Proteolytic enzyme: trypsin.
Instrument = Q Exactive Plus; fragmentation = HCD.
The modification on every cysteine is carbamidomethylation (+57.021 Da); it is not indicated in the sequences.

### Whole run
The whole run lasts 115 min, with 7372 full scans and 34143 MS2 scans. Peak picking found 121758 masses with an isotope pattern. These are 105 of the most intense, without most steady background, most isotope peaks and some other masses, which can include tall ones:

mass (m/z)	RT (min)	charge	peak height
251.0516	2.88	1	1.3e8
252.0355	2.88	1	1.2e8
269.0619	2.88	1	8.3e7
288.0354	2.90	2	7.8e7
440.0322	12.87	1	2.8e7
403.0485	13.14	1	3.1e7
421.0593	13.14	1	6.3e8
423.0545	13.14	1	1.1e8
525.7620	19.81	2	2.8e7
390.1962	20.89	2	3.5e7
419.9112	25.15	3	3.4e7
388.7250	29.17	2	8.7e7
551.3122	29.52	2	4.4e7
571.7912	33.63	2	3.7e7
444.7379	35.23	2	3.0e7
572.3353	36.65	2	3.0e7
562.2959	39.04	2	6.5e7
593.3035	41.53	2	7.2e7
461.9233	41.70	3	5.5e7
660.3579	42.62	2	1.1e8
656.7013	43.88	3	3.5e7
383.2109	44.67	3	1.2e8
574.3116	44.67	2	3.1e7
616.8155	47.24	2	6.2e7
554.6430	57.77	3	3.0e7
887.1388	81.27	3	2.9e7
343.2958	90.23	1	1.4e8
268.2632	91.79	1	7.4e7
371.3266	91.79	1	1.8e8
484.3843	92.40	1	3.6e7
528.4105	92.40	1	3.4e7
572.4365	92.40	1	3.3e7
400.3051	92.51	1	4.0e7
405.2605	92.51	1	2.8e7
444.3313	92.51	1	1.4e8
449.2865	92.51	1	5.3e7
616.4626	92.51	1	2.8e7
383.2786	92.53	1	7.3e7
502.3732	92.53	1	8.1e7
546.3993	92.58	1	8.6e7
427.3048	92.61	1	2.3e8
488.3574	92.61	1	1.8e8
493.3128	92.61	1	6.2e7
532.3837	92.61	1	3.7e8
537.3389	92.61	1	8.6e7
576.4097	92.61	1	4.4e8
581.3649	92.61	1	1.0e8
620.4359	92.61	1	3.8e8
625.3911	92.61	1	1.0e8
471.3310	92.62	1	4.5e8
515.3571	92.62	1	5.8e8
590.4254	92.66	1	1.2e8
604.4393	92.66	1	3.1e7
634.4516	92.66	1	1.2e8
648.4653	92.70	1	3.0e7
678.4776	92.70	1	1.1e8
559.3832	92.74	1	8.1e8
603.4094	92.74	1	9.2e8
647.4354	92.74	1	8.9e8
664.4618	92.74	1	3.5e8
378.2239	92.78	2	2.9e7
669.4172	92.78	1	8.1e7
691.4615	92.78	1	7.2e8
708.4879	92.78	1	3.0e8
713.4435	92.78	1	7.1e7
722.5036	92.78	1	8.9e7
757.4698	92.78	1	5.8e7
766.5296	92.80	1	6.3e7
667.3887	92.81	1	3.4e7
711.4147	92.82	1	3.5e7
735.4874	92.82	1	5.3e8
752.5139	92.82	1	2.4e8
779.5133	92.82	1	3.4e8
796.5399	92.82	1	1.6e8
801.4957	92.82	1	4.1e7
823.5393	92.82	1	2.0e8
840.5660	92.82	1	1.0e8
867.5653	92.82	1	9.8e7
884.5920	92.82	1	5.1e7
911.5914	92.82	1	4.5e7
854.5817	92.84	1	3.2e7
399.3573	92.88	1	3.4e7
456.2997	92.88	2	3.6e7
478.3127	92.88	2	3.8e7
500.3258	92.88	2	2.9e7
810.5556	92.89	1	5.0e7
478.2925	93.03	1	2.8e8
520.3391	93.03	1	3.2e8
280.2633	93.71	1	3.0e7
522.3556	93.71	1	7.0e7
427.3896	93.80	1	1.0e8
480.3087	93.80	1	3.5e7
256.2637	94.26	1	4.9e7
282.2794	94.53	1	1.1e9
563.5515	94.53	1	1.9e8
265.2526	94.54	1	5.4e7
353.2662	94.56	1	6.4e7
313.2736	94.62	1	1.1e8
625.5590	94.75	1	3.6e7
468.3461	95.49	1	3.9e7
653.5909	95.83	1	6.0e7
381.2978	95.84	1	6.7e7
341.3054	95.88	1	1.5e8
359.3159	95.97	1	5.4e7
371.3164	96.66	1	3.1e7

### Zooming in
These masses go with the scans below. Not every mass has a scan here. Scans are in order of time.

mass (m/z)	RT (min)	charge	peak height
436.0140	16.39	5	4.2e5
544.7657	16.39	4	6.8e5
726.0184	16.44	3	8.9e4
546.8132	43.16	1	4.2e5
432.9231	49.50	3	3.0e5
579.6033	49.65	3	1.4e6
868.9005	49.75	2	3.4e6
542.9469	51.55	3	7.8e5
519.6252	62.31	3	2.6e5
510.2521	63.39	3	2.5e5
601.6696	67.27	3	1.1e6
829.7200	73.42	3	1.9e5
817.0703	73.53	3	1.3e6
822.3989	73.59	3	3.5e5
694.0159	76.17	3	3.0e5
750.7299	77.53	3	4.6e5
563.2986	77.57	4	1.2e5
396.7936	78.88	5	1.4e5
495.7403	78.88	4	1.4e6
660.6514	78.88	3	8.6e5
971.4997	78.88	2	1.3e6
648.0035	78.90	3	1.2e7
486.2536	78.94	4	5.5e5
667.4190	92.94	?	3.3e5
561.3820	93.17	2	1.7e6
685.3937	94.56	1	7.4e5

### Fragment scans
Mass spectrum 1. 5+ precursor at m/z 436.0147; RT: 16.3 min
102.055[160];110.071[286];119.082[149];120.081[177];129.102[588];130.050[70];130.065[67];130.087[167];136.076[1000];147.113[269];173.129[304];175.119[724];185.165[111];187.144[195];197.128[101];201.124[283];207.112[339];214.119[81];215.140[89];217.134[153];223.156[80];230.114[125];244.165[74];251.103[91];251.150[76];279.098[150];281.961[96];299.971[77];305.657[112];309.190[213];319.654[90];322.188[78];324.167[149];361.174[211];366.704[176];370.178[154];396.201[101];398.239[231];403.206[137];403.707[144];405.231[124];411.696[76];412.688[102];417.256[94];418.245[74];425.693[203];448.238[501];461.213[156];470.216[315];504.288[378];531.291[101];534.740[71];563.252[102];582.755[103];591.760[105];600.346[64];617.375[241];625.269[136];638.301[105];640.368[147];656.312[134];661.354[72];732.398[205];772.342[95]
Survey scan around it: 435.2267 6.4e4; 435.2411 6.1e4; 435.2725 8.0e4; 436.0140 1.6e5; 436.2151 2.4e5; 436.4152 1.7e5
ID: GTRGEHTEAEGGVYDISNKR (prob. 99%)
Matched peaks: y1 at 175.119 | y3 at 417.256 | y4 at 504.288 | y5 at 617.375 | y5^2 at 309.190 | y6 at 732.398 | y6^2 at 366.704 | y7^2 at 448.238 | b6 at 638.301 | b6^2 at 319.654 | b7^2 at 370.178 | b9^2 at 470.216 | b10^2 at 534.740 | b11^2 at 563.252 | b12^2 at 591.760 | y5-NH3 at 600.346 | b7-H2O^2 at 361.174 | b8-H2O^2 at 425.693 | b9-H2O^2 at 461.213 | b12-H2O^2 at 582.755 | IS-CO internal at 173.129 | IS internal at 201.124 | GGV internal at 214.119 | YD-CO internal at 251.103 | YD internal at 279.098 | imm. E at 102.055 | imm. H at 110.071 | imm. Y at 136.076

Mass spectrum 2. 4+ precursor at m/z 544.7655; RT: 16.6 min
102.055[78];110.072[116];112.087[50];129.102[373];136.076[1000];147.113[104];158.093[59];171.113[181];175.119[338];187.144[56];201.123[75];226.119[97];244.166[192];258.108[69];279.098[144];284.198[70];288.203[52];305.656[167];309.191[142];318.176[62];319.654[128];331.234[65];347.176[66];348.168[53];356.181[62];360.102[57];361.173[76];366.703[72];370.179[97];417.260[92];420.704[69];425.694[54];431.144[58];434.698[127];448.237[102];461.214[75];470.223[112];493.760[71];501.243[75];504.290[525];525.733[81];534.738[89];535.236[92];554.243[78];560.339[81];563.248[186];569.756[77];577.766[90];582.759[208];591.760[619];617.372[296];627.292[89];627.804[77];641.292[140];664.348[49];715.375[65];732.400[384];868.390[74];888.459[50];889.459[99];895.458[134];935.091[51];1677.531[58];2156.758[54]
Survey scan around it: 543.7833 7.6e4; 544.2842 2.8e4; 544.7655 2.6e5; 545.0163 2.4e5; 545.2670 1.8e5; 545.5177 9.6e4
The same neutral mass as scan 1, at another charge and at about the same time. Shared peaks include scan 1's y1, y3, y4, y5, y5^2, y6, y6^2 and y7^2.
ID: GTRGEHTEAEGGVYDISNKR (prob. 99%)
Matched peaks: y1 at 175.119 | y3 at 417.260 | y4 at 504.290 | y5 at 617.372 | y5^2 at 309.191 | y6 at 732.400 | y6^2 at 366.703 | y7 at 895.458 | y7^2 at 448.237 | b3^2 at 158.093 | b5 at 501.243 | b6^2 at 319.654 | b7^2 at 370.179 | b8 at 868.390 | b8^2 at 434.698 | b9^2 at 470.223 | b10^2 at 534.738 | b11^2 at 563.248 | b12^2 at 591.760 | b13^2 at 641.292 | y6-NH3 at 715.375 | b7-H2O^2 at 361.173 | b8-H2O^2 at 425.694 | b9-H2O^2 at 461.214 | b10-H2O^2 at 525.733 | b11-H2O^2 at 554.243 | b12-H2O^2 at 582.759 | IS internal at 201.123 | AEG internal at 258.108 | YD internal at 279.098 | imm. E at 102.055 | imm. H at 110.072 | imm. R-NH3 at 112.087 | imm. Y at 136.076 | b10^2 13C at 535.236

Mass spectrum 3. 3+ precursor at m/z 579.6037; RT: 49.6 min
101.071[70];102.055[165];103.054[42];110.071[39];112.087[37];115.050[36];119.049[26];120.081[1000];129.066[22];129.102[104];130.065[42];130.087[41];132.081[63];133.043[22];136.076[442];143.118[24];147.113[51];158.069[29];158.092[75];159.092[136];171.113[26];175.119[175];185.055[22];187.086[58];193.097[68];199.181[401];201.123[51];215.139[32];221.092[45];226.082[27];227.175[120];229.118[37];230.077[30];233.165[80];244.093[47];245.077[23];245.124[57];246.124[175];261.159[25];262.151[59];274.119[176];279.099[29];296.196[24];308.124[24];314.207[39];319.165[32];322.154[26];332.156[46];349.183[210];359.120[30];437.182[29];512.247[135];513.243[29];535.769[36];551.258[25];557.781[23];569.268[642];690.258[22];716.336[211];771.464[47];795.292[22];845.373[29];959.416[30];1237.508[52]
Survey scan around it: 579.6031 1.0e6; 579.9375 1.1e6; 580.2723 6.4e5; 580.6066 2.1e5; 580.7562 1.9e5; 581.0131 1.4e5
ID: LISWYDNEFGYSSR (prob. 99%)
Matched peaks: y1 at 175.119 | y2 at 262.151 | y3 at 349.183 | y4 at 512.247 | y5 at 569.268 | y6 at 716.336 | y7 at 845.373 | y8 at 959.416 | y10 at 1237.508 | b2 at 227.175 | b3 at 314.207 | y1-NH3 at 158.092 | y2-NH3 at 245.124 | y3-NH3 at 332.156 | y5-H2O at 551.258 | b3-H2O at 296.196 | a2 at 199.181 | GY-CO internal at 193.097 | IS internal at 201.123 | GY internal at 221.092 | NE-H2O internal at 226.082 | DN internal at 230.077 | NE internal at 244.093 | SW-CO internal at 246.124 | SW internal at 274.119 | YD internal at 279.099 | GYS internal at 308.124 | DNE internal at 359.120 | SWY internal at 437.182 | imm. E at 102.055 | imm. R-NH3 at 112.087 | imm. F at 120.081 | imm. Y at 136.076 | imm. W at 159.092

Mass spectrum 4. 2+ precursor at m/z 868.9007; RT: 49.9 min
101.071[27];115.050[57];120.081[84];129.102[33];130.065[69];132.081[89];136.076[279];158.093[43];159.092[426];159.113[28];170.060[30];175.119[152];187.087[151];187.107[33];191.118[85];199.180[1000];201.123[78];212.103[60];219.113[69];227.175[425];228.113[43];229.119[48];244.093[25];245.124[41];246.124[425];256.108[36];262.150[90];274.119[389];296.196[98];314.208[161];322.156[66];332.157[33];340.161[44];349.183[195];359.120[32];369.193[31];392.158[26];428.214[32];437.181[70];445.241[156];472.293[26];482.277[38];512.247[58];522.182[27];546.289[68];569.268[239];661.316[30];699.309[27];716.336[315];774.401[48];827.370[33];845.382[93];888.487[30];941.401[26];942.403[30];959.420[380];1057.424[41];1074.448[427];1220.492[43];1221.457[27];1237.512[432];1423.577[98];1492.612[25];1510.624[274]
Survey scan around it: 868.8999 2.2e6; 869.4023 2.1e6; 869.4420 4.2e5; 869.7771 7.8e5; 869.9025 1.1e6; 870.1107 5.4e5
The same neutral mass as scan 3, in a different charge state and at about the same time. The peaks in common include scan 3's y2, y3, y4, y5, y6, y7, y8 and y10.
ID: LISWYDNEFGYSSR (prob. 99%)
Matched peaks: y1 at 175.119 | y2 at 262.150 | y3 at 349.183 | y4 at 512.247 | y5 at 569.268 | y6 at 716.336 | y7 at 845.382 | y8 at 959.420 | y9 at 1074.448 | y10 at 1237.512 | y12 at 1510.624 | b2 at 227.175 | b3 at 314.208 | y1-NH3 at 158.093 | y2-NH3 at 245.124 | y3-NH3 at 332.157 | y6-NH3 at 699.309 | y7-H2O at 827.370 | y8-NH3 at 942.403 | y9-NH3 at 1057.424 | y10-NH3 at 1220.492 | y12-H2O at 1492.612 | b3-H2O at 296.196 | b4-H2O at 482.277 | a2 at 199.180 | IS internal at 201.123 | NE internal at 244.093 | SW-CO internal at 246.124 | SW-H2O internal at 256.108 | SW internal at 274.119 | DNE internal at 359.120 | SWY internal at 437.181 | YDNE internal at 522.182 | imm. F at 120.081 | imm. Y at 136.076 | imm. W at 159.092

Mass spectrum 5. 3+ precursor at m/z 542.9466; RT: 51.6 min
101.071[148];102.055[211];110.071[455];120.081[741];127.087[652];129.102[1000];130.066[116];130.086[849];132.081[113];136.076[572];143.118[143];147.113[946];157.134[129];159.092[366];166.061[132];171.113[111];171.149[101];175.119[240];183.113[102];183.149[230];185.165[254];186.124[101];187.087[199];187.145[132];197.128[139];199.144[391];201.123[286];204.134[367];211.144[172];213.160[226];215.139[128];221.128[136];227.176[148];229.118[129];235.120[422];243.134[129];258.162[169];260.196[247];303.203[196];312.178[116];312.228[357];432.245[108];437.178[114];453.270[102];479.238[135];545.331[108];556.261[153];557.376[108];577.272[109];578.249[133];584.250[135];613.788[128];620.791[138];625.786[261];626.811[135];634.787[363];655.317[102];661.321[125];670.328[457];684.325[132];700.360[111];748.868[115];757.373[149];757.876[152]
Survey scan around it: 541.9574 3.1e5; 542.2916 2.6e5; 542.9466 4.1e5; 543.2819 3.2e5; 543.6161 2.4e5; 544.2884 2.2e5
ID: IDQSILTGESVSVIK and a calcium ion in place of two protons (+37.947 Da), position not fixed by the fragments (prob. 35%); else other (prob. 65%)
Matched peaks: y1 at 147.113 | y2 at 260.196 | y9^2 at 479.238 | y14^2 at 757.373 | b2 at 229.118 | y1-H2O at 129.102 | y1-NH3 at 130.086 | y4-NH3^2 at 215.139 | y14-NH3^2 at 748.868 | a2 at 201.123 | imm. Q at 101.071 | y14^2 13C at 757.876

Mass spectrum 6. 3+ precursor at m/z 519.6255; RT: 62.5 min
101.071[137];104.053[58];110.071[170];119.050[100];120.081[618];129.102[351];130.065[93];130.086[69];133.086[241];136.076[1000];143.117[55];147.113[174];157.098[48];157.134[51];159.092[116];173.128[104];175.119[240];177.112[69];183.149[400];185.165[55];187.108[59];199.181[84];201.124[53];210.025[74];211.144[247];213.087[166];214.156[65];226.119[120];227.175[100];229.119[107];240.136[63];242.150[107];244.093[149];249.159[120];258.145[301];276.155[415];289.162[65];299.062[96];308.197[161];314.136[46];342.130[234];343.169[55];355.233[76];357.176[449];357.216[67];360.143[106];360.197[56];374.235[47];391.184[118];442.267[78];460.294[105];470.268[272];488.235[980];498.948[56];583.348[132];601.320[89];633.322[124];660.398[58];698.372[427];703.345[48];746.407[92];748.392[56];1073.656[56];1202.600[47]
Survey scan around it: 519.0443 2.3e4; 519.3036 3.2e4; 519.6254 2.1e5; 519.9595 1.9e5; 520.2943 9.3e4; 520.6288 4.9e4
ID: not identified

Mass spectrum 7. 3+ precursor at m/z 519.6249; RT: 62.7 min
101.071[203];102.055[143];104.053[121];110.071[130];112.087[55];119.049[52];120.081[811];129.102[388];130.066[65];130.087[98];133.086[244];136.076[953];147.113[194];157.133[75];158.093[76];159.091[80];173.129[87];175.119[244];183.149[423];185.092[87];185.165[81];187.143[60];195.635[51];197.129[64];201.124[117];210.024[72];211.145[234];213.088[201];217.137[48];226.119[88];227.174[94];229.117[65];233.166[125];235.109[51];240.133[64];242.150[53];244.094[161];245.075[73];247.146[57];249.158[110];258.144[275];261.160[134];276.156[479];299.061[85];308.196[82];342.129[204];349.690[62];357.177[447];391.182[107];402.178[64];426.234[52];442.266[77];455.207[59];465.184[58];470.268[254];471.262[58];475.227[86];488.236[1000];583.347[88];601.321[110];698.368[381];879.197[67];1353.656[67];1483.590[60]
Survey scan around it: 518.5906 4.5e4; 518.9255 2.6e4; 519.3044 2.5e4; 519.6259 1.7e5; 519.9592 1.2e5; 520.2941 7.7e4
ID: unknown

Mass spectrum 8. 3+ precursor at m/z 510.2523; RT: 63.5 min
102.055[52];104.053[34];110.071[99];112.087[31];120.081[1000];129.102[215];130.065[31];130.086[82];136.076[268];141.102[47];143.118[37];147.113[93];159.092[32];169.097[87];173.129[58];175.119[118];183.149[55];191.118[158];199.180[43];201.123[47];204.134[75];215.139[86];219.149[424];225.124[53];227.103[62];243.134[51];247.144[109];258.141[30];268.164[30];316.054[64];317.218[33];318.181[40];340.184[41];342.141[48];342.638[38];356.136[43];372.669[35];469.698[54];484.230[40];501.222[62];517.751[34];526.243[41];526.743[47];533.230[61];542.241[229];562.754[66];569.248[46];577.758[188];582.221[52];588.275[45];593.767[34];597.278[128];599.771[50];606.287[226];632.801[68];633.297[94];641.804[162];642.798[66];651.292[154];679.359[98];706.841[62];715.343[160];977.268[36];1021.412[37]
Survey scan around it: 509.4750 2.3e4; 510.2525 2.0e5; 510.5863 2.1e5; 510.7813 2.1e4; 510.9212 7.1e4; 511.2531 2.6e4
ID: VFAPEEISAMVLGK with a calcium ion in place of two protons (+37.947 Da); the site is not settled (prob. 90%)
Matched peaks: y1 at 147.113 | y2 at 204.134 | y3 at 317.218 | y11^2 at 606.287 | y12^2 at 641.804 | y13^2 at 715.343 | b2 at 247.144 | b3 at 318.181 | b5 at 582.221 | y1-H2O at 129.102 | y1-NH3 at 130.086 | y11-H2O^2 at 597.278 | y12-H2O^2 at 632.801 | y12-NH3^2 at 633.297 | a2 at 219.149 | AP-CO internal at 141.102 | AP internal at 169.097 | IS-CO internal at 173.129 | IS internal at 201.123 | EI-CO internal at 215.139 | EI-H2O internal at 225.124 | EI internal at 243.134 | imm. E at 102.055 | imm. M at 104.053 | imm. F at 120.081

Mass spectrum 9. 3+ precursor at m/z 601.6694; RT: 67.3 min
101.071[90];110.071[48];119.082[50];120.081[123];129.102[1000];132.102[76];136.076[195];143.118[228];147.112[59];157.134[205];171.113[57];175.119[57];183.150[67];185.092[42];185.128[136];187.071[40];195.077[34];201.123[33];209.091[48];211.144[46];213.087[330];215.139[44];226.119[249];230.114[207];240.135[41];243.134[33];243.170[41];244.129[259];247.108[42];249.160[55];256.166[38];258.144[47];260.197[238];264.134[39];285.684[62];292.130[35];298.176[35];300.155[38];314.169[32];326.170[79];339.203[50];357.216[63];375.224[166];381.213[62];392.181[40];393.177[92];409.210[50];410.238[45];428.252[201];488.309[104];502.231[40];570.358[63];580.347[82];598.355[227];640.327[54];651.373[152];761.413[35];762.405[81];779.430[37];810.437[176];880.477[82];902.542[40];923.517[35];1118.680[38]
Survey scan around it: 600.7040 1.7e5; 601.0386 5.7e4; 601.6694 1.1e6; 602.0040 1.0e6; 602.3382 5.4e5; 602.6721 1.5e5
ID: not identified

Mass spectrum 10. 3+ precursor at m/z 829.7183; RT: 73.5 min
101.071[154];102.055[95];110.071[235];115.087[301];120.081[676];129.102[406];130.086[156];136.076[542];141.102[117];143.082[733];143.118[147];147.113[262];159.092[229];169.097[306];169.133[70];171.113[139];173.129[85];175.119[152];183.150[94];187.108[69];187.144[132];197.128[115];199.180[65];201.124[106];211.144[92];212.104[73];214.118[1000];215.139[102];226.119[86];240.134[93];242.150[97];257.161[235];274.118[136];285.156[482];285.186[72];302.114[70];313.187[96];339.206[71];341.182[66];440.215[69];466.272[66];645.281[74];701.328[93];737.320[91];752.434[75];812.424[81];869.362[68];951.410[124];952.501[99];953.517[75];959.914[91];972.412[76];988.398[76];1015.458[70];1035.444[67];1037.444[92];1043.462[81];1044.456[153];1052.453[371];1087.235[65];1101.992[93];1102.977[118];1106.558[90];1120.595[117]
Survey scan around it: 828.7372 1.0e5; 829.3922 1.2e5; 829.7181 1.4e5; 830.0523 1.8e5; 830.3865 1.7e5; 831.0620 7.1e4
ID: AAAAVGQSGLMSLYDAMFAQYGVK, carrying a calcium ion in place of two protons (+37.947 Da) at an undetermined site (prob. 40%); else other (prob. 60%)
Matched peaks: y1 at 147.113 | y4 at 466.272 | y7 at 812.424 | y17^2 at 959.914 | y19^2 at 1052.453 | y20^2 at 1101.992 | b2 at 143.082 | b3 at 214.118 | b4 at 285.156 | y1-H2O at 129.102 | y1-NH3 at 130.086 | y17-NH3^2 at 951.410 | y18-NH3^2 at 1015.458 | y19-H2O^2 at 1043.462 | a2 at 115.087 | a4 at 257.161 | AV-CO internal at 143.118 | AV internal at 171.113 | SL-CO internal at 173.129 | SL internal at 201.124 | AAV internal at 242.150 | AAAV internal at 313.187 | imm. Q at 101.071 | imm. F at 120.081 | imm. Y at 136.076

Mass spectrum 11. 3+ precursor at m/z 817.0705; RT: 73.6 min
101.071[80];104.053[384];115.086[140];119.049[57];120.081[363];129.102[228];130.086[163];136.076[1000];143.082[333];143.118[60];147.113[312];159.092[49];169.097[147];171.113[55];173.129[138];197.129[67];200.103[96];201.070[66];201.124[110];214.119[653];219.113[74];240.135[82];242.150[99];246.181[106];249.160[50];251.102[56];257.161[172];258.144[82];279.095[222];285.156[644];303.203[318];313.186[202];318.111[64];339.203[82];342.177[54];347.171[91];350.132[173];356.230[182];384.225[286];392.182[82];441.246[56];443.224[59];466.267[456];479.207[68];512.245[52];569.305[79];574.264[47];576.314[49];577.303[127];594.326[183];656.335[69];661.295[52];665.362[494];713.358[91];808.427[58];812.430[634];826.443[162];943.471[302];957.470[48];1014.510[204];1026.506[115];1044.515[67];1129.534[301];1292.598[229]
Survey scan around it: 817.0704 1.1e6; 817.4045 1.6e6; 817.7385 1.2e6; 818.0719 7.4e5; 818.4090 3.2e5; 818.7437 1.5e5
ID: AAAAVGQSGLMSLYDAMFAQYGVK (prob. 99%)
Matched peaks: y1 at 147.113 | y2 at 246.181 | y3 at 303.203 | y4 at 466.267 | y5 at 594.326 | y6 at 665.362 | y7 at 812.430 | y8 at 943.471 | y9 at 1014.510 | y10 at 1129.534 | y11 at 1292.598 | b2 at 143.082 | b3 at 214.119 | b4 at 285.156 | b5 at 384.225 | b6 at 441.246 | b7 at 569.305 | b8 at 656.335 | b9 at 713.358 | b10 at 826.443 | b12 at 1044.515 | y1-H2O at 129.102 | y1-NH3 at 130.086 | y5-NH3 at 577.303 | b10-H2O at 808.427 | b12-H2O at 1026.506 | a2 at 115.086 | a4 at 257.161 | a5 at 356.230 | AV-CO internal at 143.118 | AV internal at 171.113 | SL-CO internal at 173.129 | AQ internal at 200.103 | SL internal at 201.124 | FA internal at 219.113 | SGL-H2O internal at 240.135 | AAV internal at 242.150 | YD-CO internal at 251.102 | SGL internal at 258.144 | YD internal at 279.095 | AAAV internal at 313.186 | DAM internal at 318.111 | FAQ internal at 347.171 | YDA internal at 350.132 | LYD internal at 392.182 | imm. Q at 101.071 | imm. M at 104.053 | imm. F at 120.081 | imm. Y at 136.076

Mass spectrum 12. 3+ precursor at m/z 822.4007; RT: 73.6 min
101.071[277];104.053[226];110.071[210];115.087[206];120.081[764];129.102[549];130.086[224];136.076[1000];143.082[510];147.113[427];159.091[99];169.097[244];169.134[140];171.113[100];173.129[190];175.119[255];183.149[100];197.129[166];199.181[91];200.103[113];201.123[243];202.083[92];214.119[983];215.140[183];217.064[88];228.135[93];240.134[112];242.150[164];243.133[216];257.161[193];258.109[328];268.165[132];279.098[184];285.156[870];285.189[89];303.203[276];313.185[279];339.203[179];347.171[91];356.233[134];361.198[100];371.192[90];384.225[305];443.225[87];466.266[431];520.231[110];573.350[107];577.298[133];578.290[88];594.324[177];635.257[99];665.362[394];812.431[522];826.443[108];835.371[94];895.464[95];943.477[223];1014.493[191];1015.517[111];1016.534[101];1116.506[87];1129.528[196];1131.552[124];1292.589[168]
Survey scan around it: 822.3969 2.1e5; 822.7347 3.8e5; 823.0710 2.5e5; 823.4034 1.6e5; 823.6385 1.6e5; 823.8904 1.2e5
Compared with scan 11, the neutral mass is about 15.99 Da heavier. Recurring here: that scan's y3, y4, y5, y6, y7, y8, y10 and y11.
ID: AAAAVGQSGLM[Oxidation]SLYDAMFAQYGVK (prob. 99%)
Matched peaks: y1 at 147.113 | y3 at 303.203 | y4 at 466.266 | y5 at 594.324 | y6 at 665.362 | y7 at 812.431 | y8 at 943.477 | y10 at 1129.528 | y11 at 1292.589 | b2 at 143.082 | b3 at 214.119 | b4 at 285.156 | b5 at 384.225 | b10 at 826.443 | y1-H2O at 129.102 | y1-NH3 at 130.086 | y5-NH3 at 577.298 | a2 at 115.087 | a4 at 257.161 | AV internal at 171.113 | SL-CO internal at 173.129 | AQ internal at 200.103 | SL internal at 201.123 | AVG internal at 228.135 | AAV internal at 242.150 | YD internal at 279.098 | AAAV internal at 313.185 | FAQ internal at 347.171 | imm. Q at 101.071 | imm. M at 104.053 | imm. F at 120.081 | imm. Y at 136.076

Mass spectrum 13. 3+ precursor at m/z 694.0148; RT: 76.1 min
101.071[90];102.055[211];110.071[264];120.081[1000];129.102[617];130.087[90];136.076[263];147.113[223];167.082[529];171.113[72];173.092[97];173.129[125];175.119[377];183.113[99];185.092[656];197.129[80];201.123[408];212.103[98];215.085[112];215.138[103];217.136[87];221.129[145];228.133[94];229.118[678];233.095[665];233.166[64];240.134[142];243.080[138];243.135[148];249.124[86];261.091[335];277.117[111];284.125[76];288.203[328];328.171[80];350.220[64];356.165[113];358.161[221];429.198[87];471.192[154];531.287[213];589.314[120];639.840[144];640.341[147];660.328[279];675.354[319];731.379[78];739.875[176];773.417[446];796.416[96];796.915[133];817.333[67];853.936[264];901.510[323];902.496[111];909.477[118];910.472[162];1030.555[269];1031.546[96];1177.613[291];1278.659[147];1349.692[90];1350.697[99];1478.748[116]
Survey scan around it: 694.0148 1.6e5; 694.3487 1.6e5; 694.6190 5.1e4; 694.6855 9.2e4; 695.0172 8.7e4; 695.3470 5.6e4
ID: EMIDLEATFEKLENELR (prob. 99%)
Matched peaks: y1 at 175.119 | y2 at 288.203 | y4 at 531.287 | y5 at 660.328 | y6 at 773.417 | y7 at 901.510 | y8 at 1030.555 | y9 at 1177.613 | y9^2 at 589.314 | y10 at 1278.659 | y10^2 at 639.840 | y11 at 1349.692 | y11^2 at 675.354 | y12 at 1478.748 | y12^2 at 739.875 | y13^2 at 796.416 | y14^2 at 853.936 | y15^2 at 910.472 | b2 at 261.091 | y12-NH3^2 at 731.379 | b2-H2O at 243.080 | b3-H2O at 356.165 | b4-H2O at 471.192 | a1 at 102.055 | a2 at 233.095 | AT internal at 173.092 | ID-CO internal at 201.123 | LE-CO internal at 215.138 | TF-CO internal at 221.129 | ID internal at 229.118 | LE internal at 243.135 | TF internal at 249.124 | FE internal at 277.117 | DLE internal at 358.161 | DLEA internal at 429.198 | imm. F at 120.081 | y10^2 13C at 640.341 | y13^2 13C at 796.915 | y11 13C at 1350.697

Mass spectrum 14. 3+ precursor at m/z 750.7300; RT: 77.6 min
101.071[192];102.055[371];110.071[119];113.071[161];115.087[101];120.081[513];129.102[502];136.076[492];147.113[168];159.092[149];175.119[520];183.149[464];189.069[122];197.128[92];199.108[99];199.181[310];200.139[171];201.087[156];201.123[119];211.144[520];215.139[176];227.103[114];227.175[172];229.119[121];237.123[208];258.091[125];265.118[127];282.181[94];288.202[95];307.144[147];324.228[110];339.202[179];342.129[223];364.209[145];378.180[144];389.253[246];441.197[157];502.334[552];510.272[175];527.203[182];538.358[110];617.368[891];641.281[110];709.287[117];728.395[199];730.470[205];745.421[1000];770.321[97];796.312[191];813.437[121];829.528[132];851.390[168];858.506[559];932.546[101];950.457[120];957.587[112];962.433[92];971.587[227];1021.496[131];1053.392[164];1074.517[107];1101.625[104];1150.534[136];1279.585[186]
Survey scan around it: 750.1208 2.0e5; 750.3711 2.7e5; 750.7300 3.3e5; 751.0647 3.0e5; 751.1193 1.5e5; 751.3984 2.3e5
ID: AKFYPEDVAEELIQDITLR (prob. 99%)
Matched peaks: y1 at 175.119 | y2 at 288.202 | y3 at 389.253 | y4 at 502.334 | y5 at 617.368 | y6 at 745.421 | y7 at 858.506 | y8 at 971.587 | b2 at 200.139 | b4 at 510.272 | b7 at 851.390 | b8 at 950.457 | b9 at 1021.496 | b10 at 1150.534 | b11 at 1279.585 | y6-NH3 at 728.395 | y6-H2O^2 at 364.209 | y14-H2O^2 at 813.437 | IT-H2O internal at 197.128 | PE-CO internal at 199.108 | LI-CO internal at 199.181 | AE internal at 201.087 | DI-CO internal at 201.123 | IT internal at 215.139 | PE internal at 227.103 | LI internal at 227.175 | DI internal at 229.119 | PED internal at 342.129 | PEDV internal at 441.197 | PEDVAE internal at 641.281 | imm. Q at 101.071 | imm. E at 102.055 | imm. F at 120.081 | imm. Y at 136.076

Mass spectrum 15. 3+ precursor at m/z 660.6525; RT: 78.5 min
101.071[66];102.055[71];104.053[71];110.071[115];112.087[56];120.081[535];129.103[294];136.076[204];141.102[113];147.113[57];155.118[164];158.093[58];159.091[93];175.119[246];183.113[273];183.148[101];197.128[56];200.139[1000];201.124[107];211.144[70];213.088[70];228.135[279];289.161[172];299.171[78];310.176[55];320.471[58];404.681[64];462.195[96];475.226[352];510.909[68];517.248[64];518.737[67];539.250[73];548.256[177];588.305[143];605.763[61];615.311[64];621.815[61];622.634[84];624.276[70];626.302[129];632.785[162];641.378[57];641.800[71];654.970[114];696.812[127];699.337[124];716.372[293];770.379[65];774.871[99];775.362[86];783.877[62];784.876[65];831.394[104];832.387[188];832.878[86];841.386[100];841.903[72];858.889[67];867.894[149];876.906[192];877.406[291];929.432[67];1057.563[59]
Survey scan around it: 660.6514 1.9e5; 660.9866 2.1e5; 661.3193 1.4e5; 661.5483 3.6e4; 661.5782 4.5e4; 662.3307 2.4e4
ID: NLADEVKDLLDQIGEGGR with a calcium ion in place of two protons (+37.947 Da); the site is not settled (prob. 90%)
Matched peaks: y1 at 175.119 | y3 at 289.161 | y5 at 475.226 | y6 at 588.305 | y7 at 716.372 | y8 at 831.394 | y10 at 1057.563 | y14^2 at 783.877 | y15^2 at 841.386 | y16^2 at 876.906 | y17^3 at 622.634 | b2 at 228.135 | b3 at 299.171 | b8^2 at 462.195 | b9^2 at 518.737 | b11^2 at 632.785 | b12^2 at 696.812 | y1-NH3 at 158.093 | y7-NH3 at 699.337 | y14-H2O^2 at 774.871 | y14-NH3^2 at 775.362 | y15-H2O^2 at 832.387 | y15-NH3^2 at 832.878 | y16-H2O^2 at 867.894 | b11-NH3^2 at 624.276 | a2 at 200.139 | parent-NH3^3 at 654.970 | imm. Q at 101.071 | imm. E at 102.055 | imm. R-NH3 at 112.087 | y16^2 13C at 877.406

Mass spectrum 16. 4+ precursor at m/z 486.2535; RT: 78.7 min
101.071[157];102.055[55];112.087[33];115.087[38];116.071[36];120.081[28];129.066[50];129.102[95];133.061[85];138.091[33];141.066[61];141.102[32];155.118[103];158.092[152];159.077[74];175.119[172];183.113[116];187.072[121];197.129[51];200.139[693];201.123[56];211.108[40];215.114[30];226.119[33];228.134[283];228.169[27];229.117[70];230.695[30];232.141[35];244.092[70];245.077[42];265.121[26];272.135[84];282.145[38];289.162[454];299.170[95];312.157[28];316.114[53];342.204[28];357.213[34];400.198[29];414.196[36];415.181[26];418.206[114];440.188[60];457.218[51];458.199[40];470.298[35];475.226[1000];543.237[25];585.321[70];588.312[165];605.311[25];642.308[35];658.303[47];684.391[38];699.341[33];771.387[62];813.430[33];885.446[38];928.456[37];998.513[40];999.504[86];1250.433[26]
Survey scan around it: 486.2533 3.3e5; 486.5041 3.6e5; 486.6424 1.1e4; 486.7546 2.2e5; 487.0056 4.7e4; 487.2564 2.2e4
Relative to scan 15, the neutral mass is about 37.95 Da lighter. Shared peaks include that scan's b2, b3, y1, y3, y5 and y6.
ID: NLADEVKDLLDQIGEGGR (prob. 99%)
Matched peaks: y1 at 175.119 | y2 at 232.141 | y3 at 289.162 | y4 at 418.206 | y5 at 475.226 | y6 at 588.312 | b2 at 228.134 | b3 at 299.170 | b4 at 414.196 | b5 at 543.237 | b6 at 642.308 | b9 at 998.513 | y1-NH3 at 158.092 | y2-NH3 at 215.114 | y3-NH3 at 272.135 | y4-H2O at 400.198 | y5-H2O at 457.218 | y5-NH3 at 458.199 | y7-NH3 at 699.341 | b2-NH3 at 211.108 | b3-NH3 at 282.145 | b11-NH3^2 at 605.311 | a2 at 200.139 | AD-CO internal at 159.077 | AD internal at 187.072 | EV-CO internal at 201.123 | VK internal at 228.169 | EV internal at 229.117 | DQ internal at 244.092 | DE internal at 245.077 | ADE internal at 316.114 | DLL internal at 342.204 | EVK internal at 357.213 | ADEV internal at 415.181 | KDLL internal at 470.298 | imm. Q at 101.071 | imm. E at 102.055 | imm. R-NH3 at 112.087

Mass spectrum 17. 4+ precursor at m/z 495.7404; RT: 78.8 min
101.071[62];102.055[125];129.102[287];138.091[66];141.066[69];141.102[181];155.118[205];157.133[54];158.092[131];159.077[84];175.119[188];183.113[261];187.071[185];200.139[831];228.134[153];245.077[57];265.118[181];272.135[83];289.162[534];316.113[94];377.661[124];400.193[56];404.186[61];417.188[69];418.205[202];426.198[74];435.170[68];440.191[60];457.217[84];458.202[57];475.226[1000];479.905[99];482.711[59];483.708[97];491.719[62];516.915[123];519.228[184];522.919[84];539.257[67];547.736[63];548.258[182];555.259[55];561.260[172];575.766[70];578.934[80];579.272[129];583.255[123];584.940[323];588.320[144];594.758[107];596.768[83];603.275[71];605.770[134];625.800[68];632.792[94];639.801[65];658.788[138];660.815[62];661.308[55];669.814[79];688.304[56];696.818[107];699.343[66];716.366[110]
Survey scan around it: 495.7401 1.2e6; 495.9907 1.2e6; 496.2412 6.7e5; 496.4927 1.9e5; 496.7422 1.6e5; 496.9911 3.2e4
The same neutral mass as scan 15, at another charge and at about the same time. A modification may sit on another residue here, which would move the fragments between the two sites. The peaks in common include scan 15's b2, b11^2, b12^2, y1, y3, y5 and y7.
ID: NLADEVKDLLDQIGEGGR + a calcium ion in place of two protons (+37.947 Da) (site open) (prob. 90%)
Matched peaks: y1 at 175.119 | y3 at 289.162 | y4 at 418.205 | y5 at 475.226 | y7 at 716.366 | y8^2 at 435.170 | y9^2 at 491.719 | y10^2 at 548.258 | y11^2 at 605.770 | y12^2 at 669.814 | y13^3 at 479.905 | y14^3 at 522.919 | y15^3 at 561.260 | y16^3 at 584.940 | b2 at 228.134 | b11^2 at 632.792 | b12^2 at 696.818 | y1-NH3 at 158.092 | y3-NH3 at 272.135 | y4-H2O at 400.193 | y5-H2O at 457.217 | y5-NH3 at 458.202 | y7-NH3 at 699.343 | y9-H2O^2 at 482.711 | y10-H2O^2 at 539.257 | y11-H2O^2 at 596.768 | y12-H2O^2 at 660.815 | y12-NH3^2 at 661.308 | b12-NH3^2 at 688.304 | a2 at 200.139 | AD-CO internal at 159.077 | AD internal at 187.071 | DE internal at 245.077 | ADE internal at 316.113 | imm. Q at 101.071 | imm. E at 102.055

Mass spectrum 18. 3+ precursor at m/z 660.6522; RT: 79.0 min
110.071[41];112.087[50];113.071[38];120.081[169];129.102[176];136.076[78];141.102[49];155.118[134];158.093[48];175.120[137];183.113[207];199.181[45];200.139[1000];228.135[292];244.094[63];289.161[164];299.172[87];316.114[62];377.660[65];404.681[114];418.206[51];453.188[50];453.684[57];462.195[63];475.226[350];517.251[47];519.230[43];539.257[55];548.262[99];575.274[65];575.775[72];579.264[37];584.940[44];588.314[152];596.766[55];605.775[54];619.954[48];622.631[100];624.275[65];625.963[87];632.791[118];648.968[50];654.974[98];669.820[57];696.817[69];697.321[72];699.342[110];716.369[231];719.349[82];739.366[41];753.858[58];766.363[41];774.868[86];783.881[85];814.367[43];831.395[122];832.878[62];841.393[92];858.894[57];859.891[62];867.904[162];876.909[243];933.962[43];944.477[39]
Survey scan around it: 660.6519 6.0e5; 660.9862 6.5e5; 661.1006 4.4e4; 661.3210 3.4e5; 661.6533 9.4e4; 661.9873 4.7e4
The same precursor as scan 15. Shared peaks include scan 15's y3, y5, y6, y7, y8, y14^2, y15^2 and y16^2.
ID: NLADEVKDLLDQIGEGGR with a calcium ion in place of two protons (+37.947 Da) (unlocalised) (prob. 90%)
Matched peaks: y1 at 175.120 | y3 at 289.161 | y4 at 418.206 | y5 at 475.226 | y6 at 588.314 | y7 at 716.369 | y8 at 831.395 | y9 at 944.477 | y11^2 at 605.775 | y12^2 at 669.820 | y13^2 at 719.349 | y14^2 at 783.881 | y15^2 at 841.393 | y16^2 at 876.909 | y16^3 at 584.940 | b2 at 228.135 | b3 at 299.172 | b8^2 at 462.195 | b10^2 at 575.274 | b11^2 at 632.791 | b12^2 at 696.817 | y1-NH3 at 158.093 | y7-NH3 at 699.342 | y8-NH3 at 814.367 | y11-H2O^2 at 596.766 | y14-H2O^2 at 774.868 | y15-NH3^2 at 832.878 | y16-H2O^2 at 867.904 | b8-H2O^2 at 453.188 | b8-NH3^2 at 453.684 | b11-NH3^2 at 624.275 | a2 at 200.139 | parent-NH3^3 at 654.974 | DQ internal at 244.094 | ADE internal at 316.114 | imm. R-NH3 at 112.087 | b10^2 13C at 575.775 | b12^2 13C at 697.321

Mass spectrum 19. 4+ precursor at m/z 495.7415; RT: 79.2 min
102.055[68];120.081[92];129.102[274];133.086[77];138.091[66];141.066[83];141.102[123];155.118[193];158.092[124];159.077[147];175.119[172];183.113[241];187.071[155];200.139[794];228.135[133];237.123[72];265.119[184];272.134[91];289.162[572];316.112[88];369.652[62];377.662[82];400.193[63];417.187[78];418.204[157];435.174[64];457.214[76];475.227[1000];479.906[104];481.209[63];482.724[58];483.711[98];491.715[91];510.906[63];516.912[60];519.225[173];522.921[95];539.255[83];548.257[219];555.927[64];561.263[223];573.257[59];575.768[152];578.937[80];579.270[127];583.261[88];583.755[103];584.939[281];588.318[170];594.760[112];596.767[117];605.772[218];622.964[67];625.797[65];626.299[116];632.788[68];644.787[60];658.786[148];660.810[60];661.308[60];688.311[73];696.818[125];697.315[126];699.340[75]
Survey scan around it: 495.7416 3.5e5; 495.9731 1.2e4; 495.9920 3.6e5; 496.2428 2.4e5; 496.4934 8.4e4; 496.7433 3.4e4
Relative to scan 16, the neutral mass is about 37.95 Da heavier. Shared peaks include scan 16's b2, y1, y3, y4, y5 and y6.
ID: NLADEVKDLLDQIGEGGR and a potassium ion in place of a proton (+37.956 Da), position not fixed by the fragments (prob. 90%)
Matched peaks: y1 at 175.119 | y3 at 289.162 | y4 at 418.204 | y5 at 475.227 | y6 at 588.318 | y8^2 at 435.174 | y9^2 at 491.715 | y10^2 at 548.257 | y11^2 at 605.772 | y13^3 at 479.906 | y14^3 at 522.921 | y15^3 at 561.263 | y16^3 at 584.939 | b2 at 228.135 | b11^2 at 632.788 | b12^2 at 696.818 | y1-NH3 at 158.092 | y3-NH3 at 272.134 | y4-H2O at 400.193 | y5-H2O at 457.214 | y7-NH3 at 699.340 | y9-H2O^2 at 482.724 | y10-H2O^2 at 539.255 | y11-H2O^2 at 596.767 | y12-H2O^2 at 660.810 | y12-NH3^2 at 661.308 | b12-NH3^2 at 688.311 | a2 at 200.139 | AD-CO internal at 159.077 | AD internal at 187.071 | ADE internal at 316.112 | imm. E at 102.055 | b12^2 13C at 697.315

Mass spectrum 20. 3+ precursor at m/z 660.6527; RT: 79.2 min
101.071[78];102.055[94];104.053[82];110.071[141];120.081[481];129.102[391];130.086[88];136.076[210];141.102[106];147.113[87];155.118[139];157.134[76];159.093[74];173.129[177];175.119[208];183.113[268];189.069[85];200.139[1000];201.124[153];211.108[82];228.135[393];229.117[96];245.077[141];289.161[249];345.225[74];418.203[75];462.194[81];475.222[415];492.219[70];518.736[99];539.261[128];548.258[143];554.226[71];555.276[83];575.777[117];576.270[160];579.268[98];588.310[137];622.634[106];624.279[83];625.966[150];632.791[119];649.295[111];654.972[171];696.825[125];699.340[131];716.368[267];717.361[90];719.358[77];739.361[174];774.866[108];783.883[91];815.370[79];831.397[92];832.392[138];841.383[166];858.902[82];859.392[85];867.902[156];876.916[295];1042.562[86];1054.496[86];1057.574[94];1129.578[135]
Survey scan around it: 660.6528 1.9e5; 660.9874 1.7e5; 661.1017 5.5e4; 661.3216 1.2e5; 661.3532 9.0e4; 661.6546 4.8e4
The same neutral mass as scan 19, in a different charge state and at about the same time. A modification may sit on another residue here, which would move the fragments between the two sites. Recurring here: that scan's b2, b11^2, b12^2, y1, y3, y4, y5 and y6.
ID: NLADEVKDLLDQIGEGGR with a potassium ion in place of a proton (+37.956 Da) (unlocalised) (prob. 90%)
Matched peaks: y1 at 175.119 | y3 at 289.161 | y4 at 418.203 | y5 at 475.222 | y6 at 588.310 | y7 at 716.368 | y8 at 831.397 | y10 at 1057.574 | y13^2 at 719.358 | y14^2 at 783.883 | y15^2 at 841.383 | y16^2 at 876.916 | y17^3 at 622.634 | b2 at 228.135 | b8^2 at 462.194 | b9^2 at 518.736 | b11^2 at 632.791 | b12^2 at 696.825 | y7-NH3 at 699.340 | y14-H2O^2 at 774.866 | y15-H2O^2 at 832.392 | y16-H2O^2 at 867.902 | b2-NH3 at 211.108 | b11-NH3^2 at 624.279 | a2 at 200.139 | parent-NH3^3 at 654.972 | EV-CO internal at 201.124 | EV internal at 229.117 | DE internal at 245.077 | imm. Q at 101.071 | imm. E at 102.055

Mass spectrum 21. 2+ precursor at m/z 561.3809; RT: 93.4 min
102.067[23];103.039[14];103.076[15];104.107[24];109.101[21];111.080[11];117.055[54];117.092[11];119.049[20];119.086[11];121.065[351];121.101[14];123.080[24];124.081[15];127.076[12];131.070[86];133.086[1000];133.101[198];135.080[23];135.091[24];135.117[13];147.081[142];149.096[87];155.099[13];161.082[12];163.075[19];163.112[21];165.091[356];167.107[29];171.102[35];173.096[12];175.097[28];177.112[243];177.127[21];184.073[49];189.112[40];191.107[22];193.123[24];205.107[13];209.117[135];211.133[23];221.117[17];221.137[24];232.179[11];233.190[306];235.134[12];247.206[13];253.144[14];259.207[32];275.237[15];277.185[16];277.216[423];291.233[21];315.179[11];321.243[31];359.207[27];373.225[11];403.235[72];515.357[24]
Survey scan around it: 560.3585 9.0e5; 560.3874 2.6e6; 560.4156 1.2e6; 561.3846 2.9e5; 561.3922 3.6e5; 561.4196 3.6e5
ID: unassigned

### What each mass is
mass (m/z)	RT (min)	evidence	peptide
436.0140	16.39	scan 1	GTRGEHTEAEGGVYDISNKR
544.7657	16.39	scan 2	GTRGEHTEAEGGVYDISNKR
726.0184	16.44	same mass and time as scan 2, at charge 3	GTRGEHTEAEGGVYDISNKR
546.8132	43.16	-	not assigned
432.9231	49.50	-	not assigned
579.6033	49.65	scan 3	LISWYDNEFGYSSR
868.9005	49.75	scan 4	LISWYDNEFGYSSR
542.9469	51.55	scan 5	IDQSILTGESVSVIK plus a calcium ion in place of two protons (+37.947 Da), site not determined (only a guess)
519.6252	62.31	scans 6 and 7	not assigned
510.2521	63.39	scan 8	VFAPEEISAMVLGK with a calcium ion in place of two protons (+37.947 Da); the site is not settled
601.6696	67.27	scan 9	not assigned
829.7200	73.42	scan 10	AAAAVGQSGLMSLYDAMFAQYGVK and a calcium ion in place of two protons (+37.947 Da), position not fixed by the fragments (only a guess)
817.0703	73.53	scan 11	AAAAVGQSGLMSLYDAMFAQYGVK
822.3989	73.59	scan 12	AAAAVGQSGLM[Oxidation]SLYDAMFAQYGVK
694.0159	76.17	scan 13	EMIDLEATFEKLENELR
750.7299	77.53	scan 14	AKFYPEDVAEELIQDITLR
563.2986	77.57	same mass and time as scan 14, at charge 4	AKFYPEDVAEELIQDITLR
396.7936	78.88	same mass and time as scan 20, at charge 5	NLADEVKDLLDQIGEGGR, carrying a potassium ion in place of a proton (+37.956 Da) at an undetermined site
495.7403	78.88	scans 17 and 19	NLADEVKDLLDQIGEGGR + a calcium ion in place of two protons (+37.947 Da) (site open)
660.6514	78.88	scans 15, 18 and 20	NLADEVKDLLDQIGEGGR, carrying a calcium ion in place of two protons (+37.947 Da) at an undetermined site
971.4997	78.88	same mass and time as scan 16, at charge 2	NLADEVKDLLDQIGEGGR
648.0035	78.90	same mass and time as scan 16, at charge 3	NLADEVKDLLDQIGEGGR
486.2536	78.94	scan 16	NLADEVKDLLDQIGEGGR
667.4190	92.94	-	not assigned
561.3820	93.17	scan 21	not assigned
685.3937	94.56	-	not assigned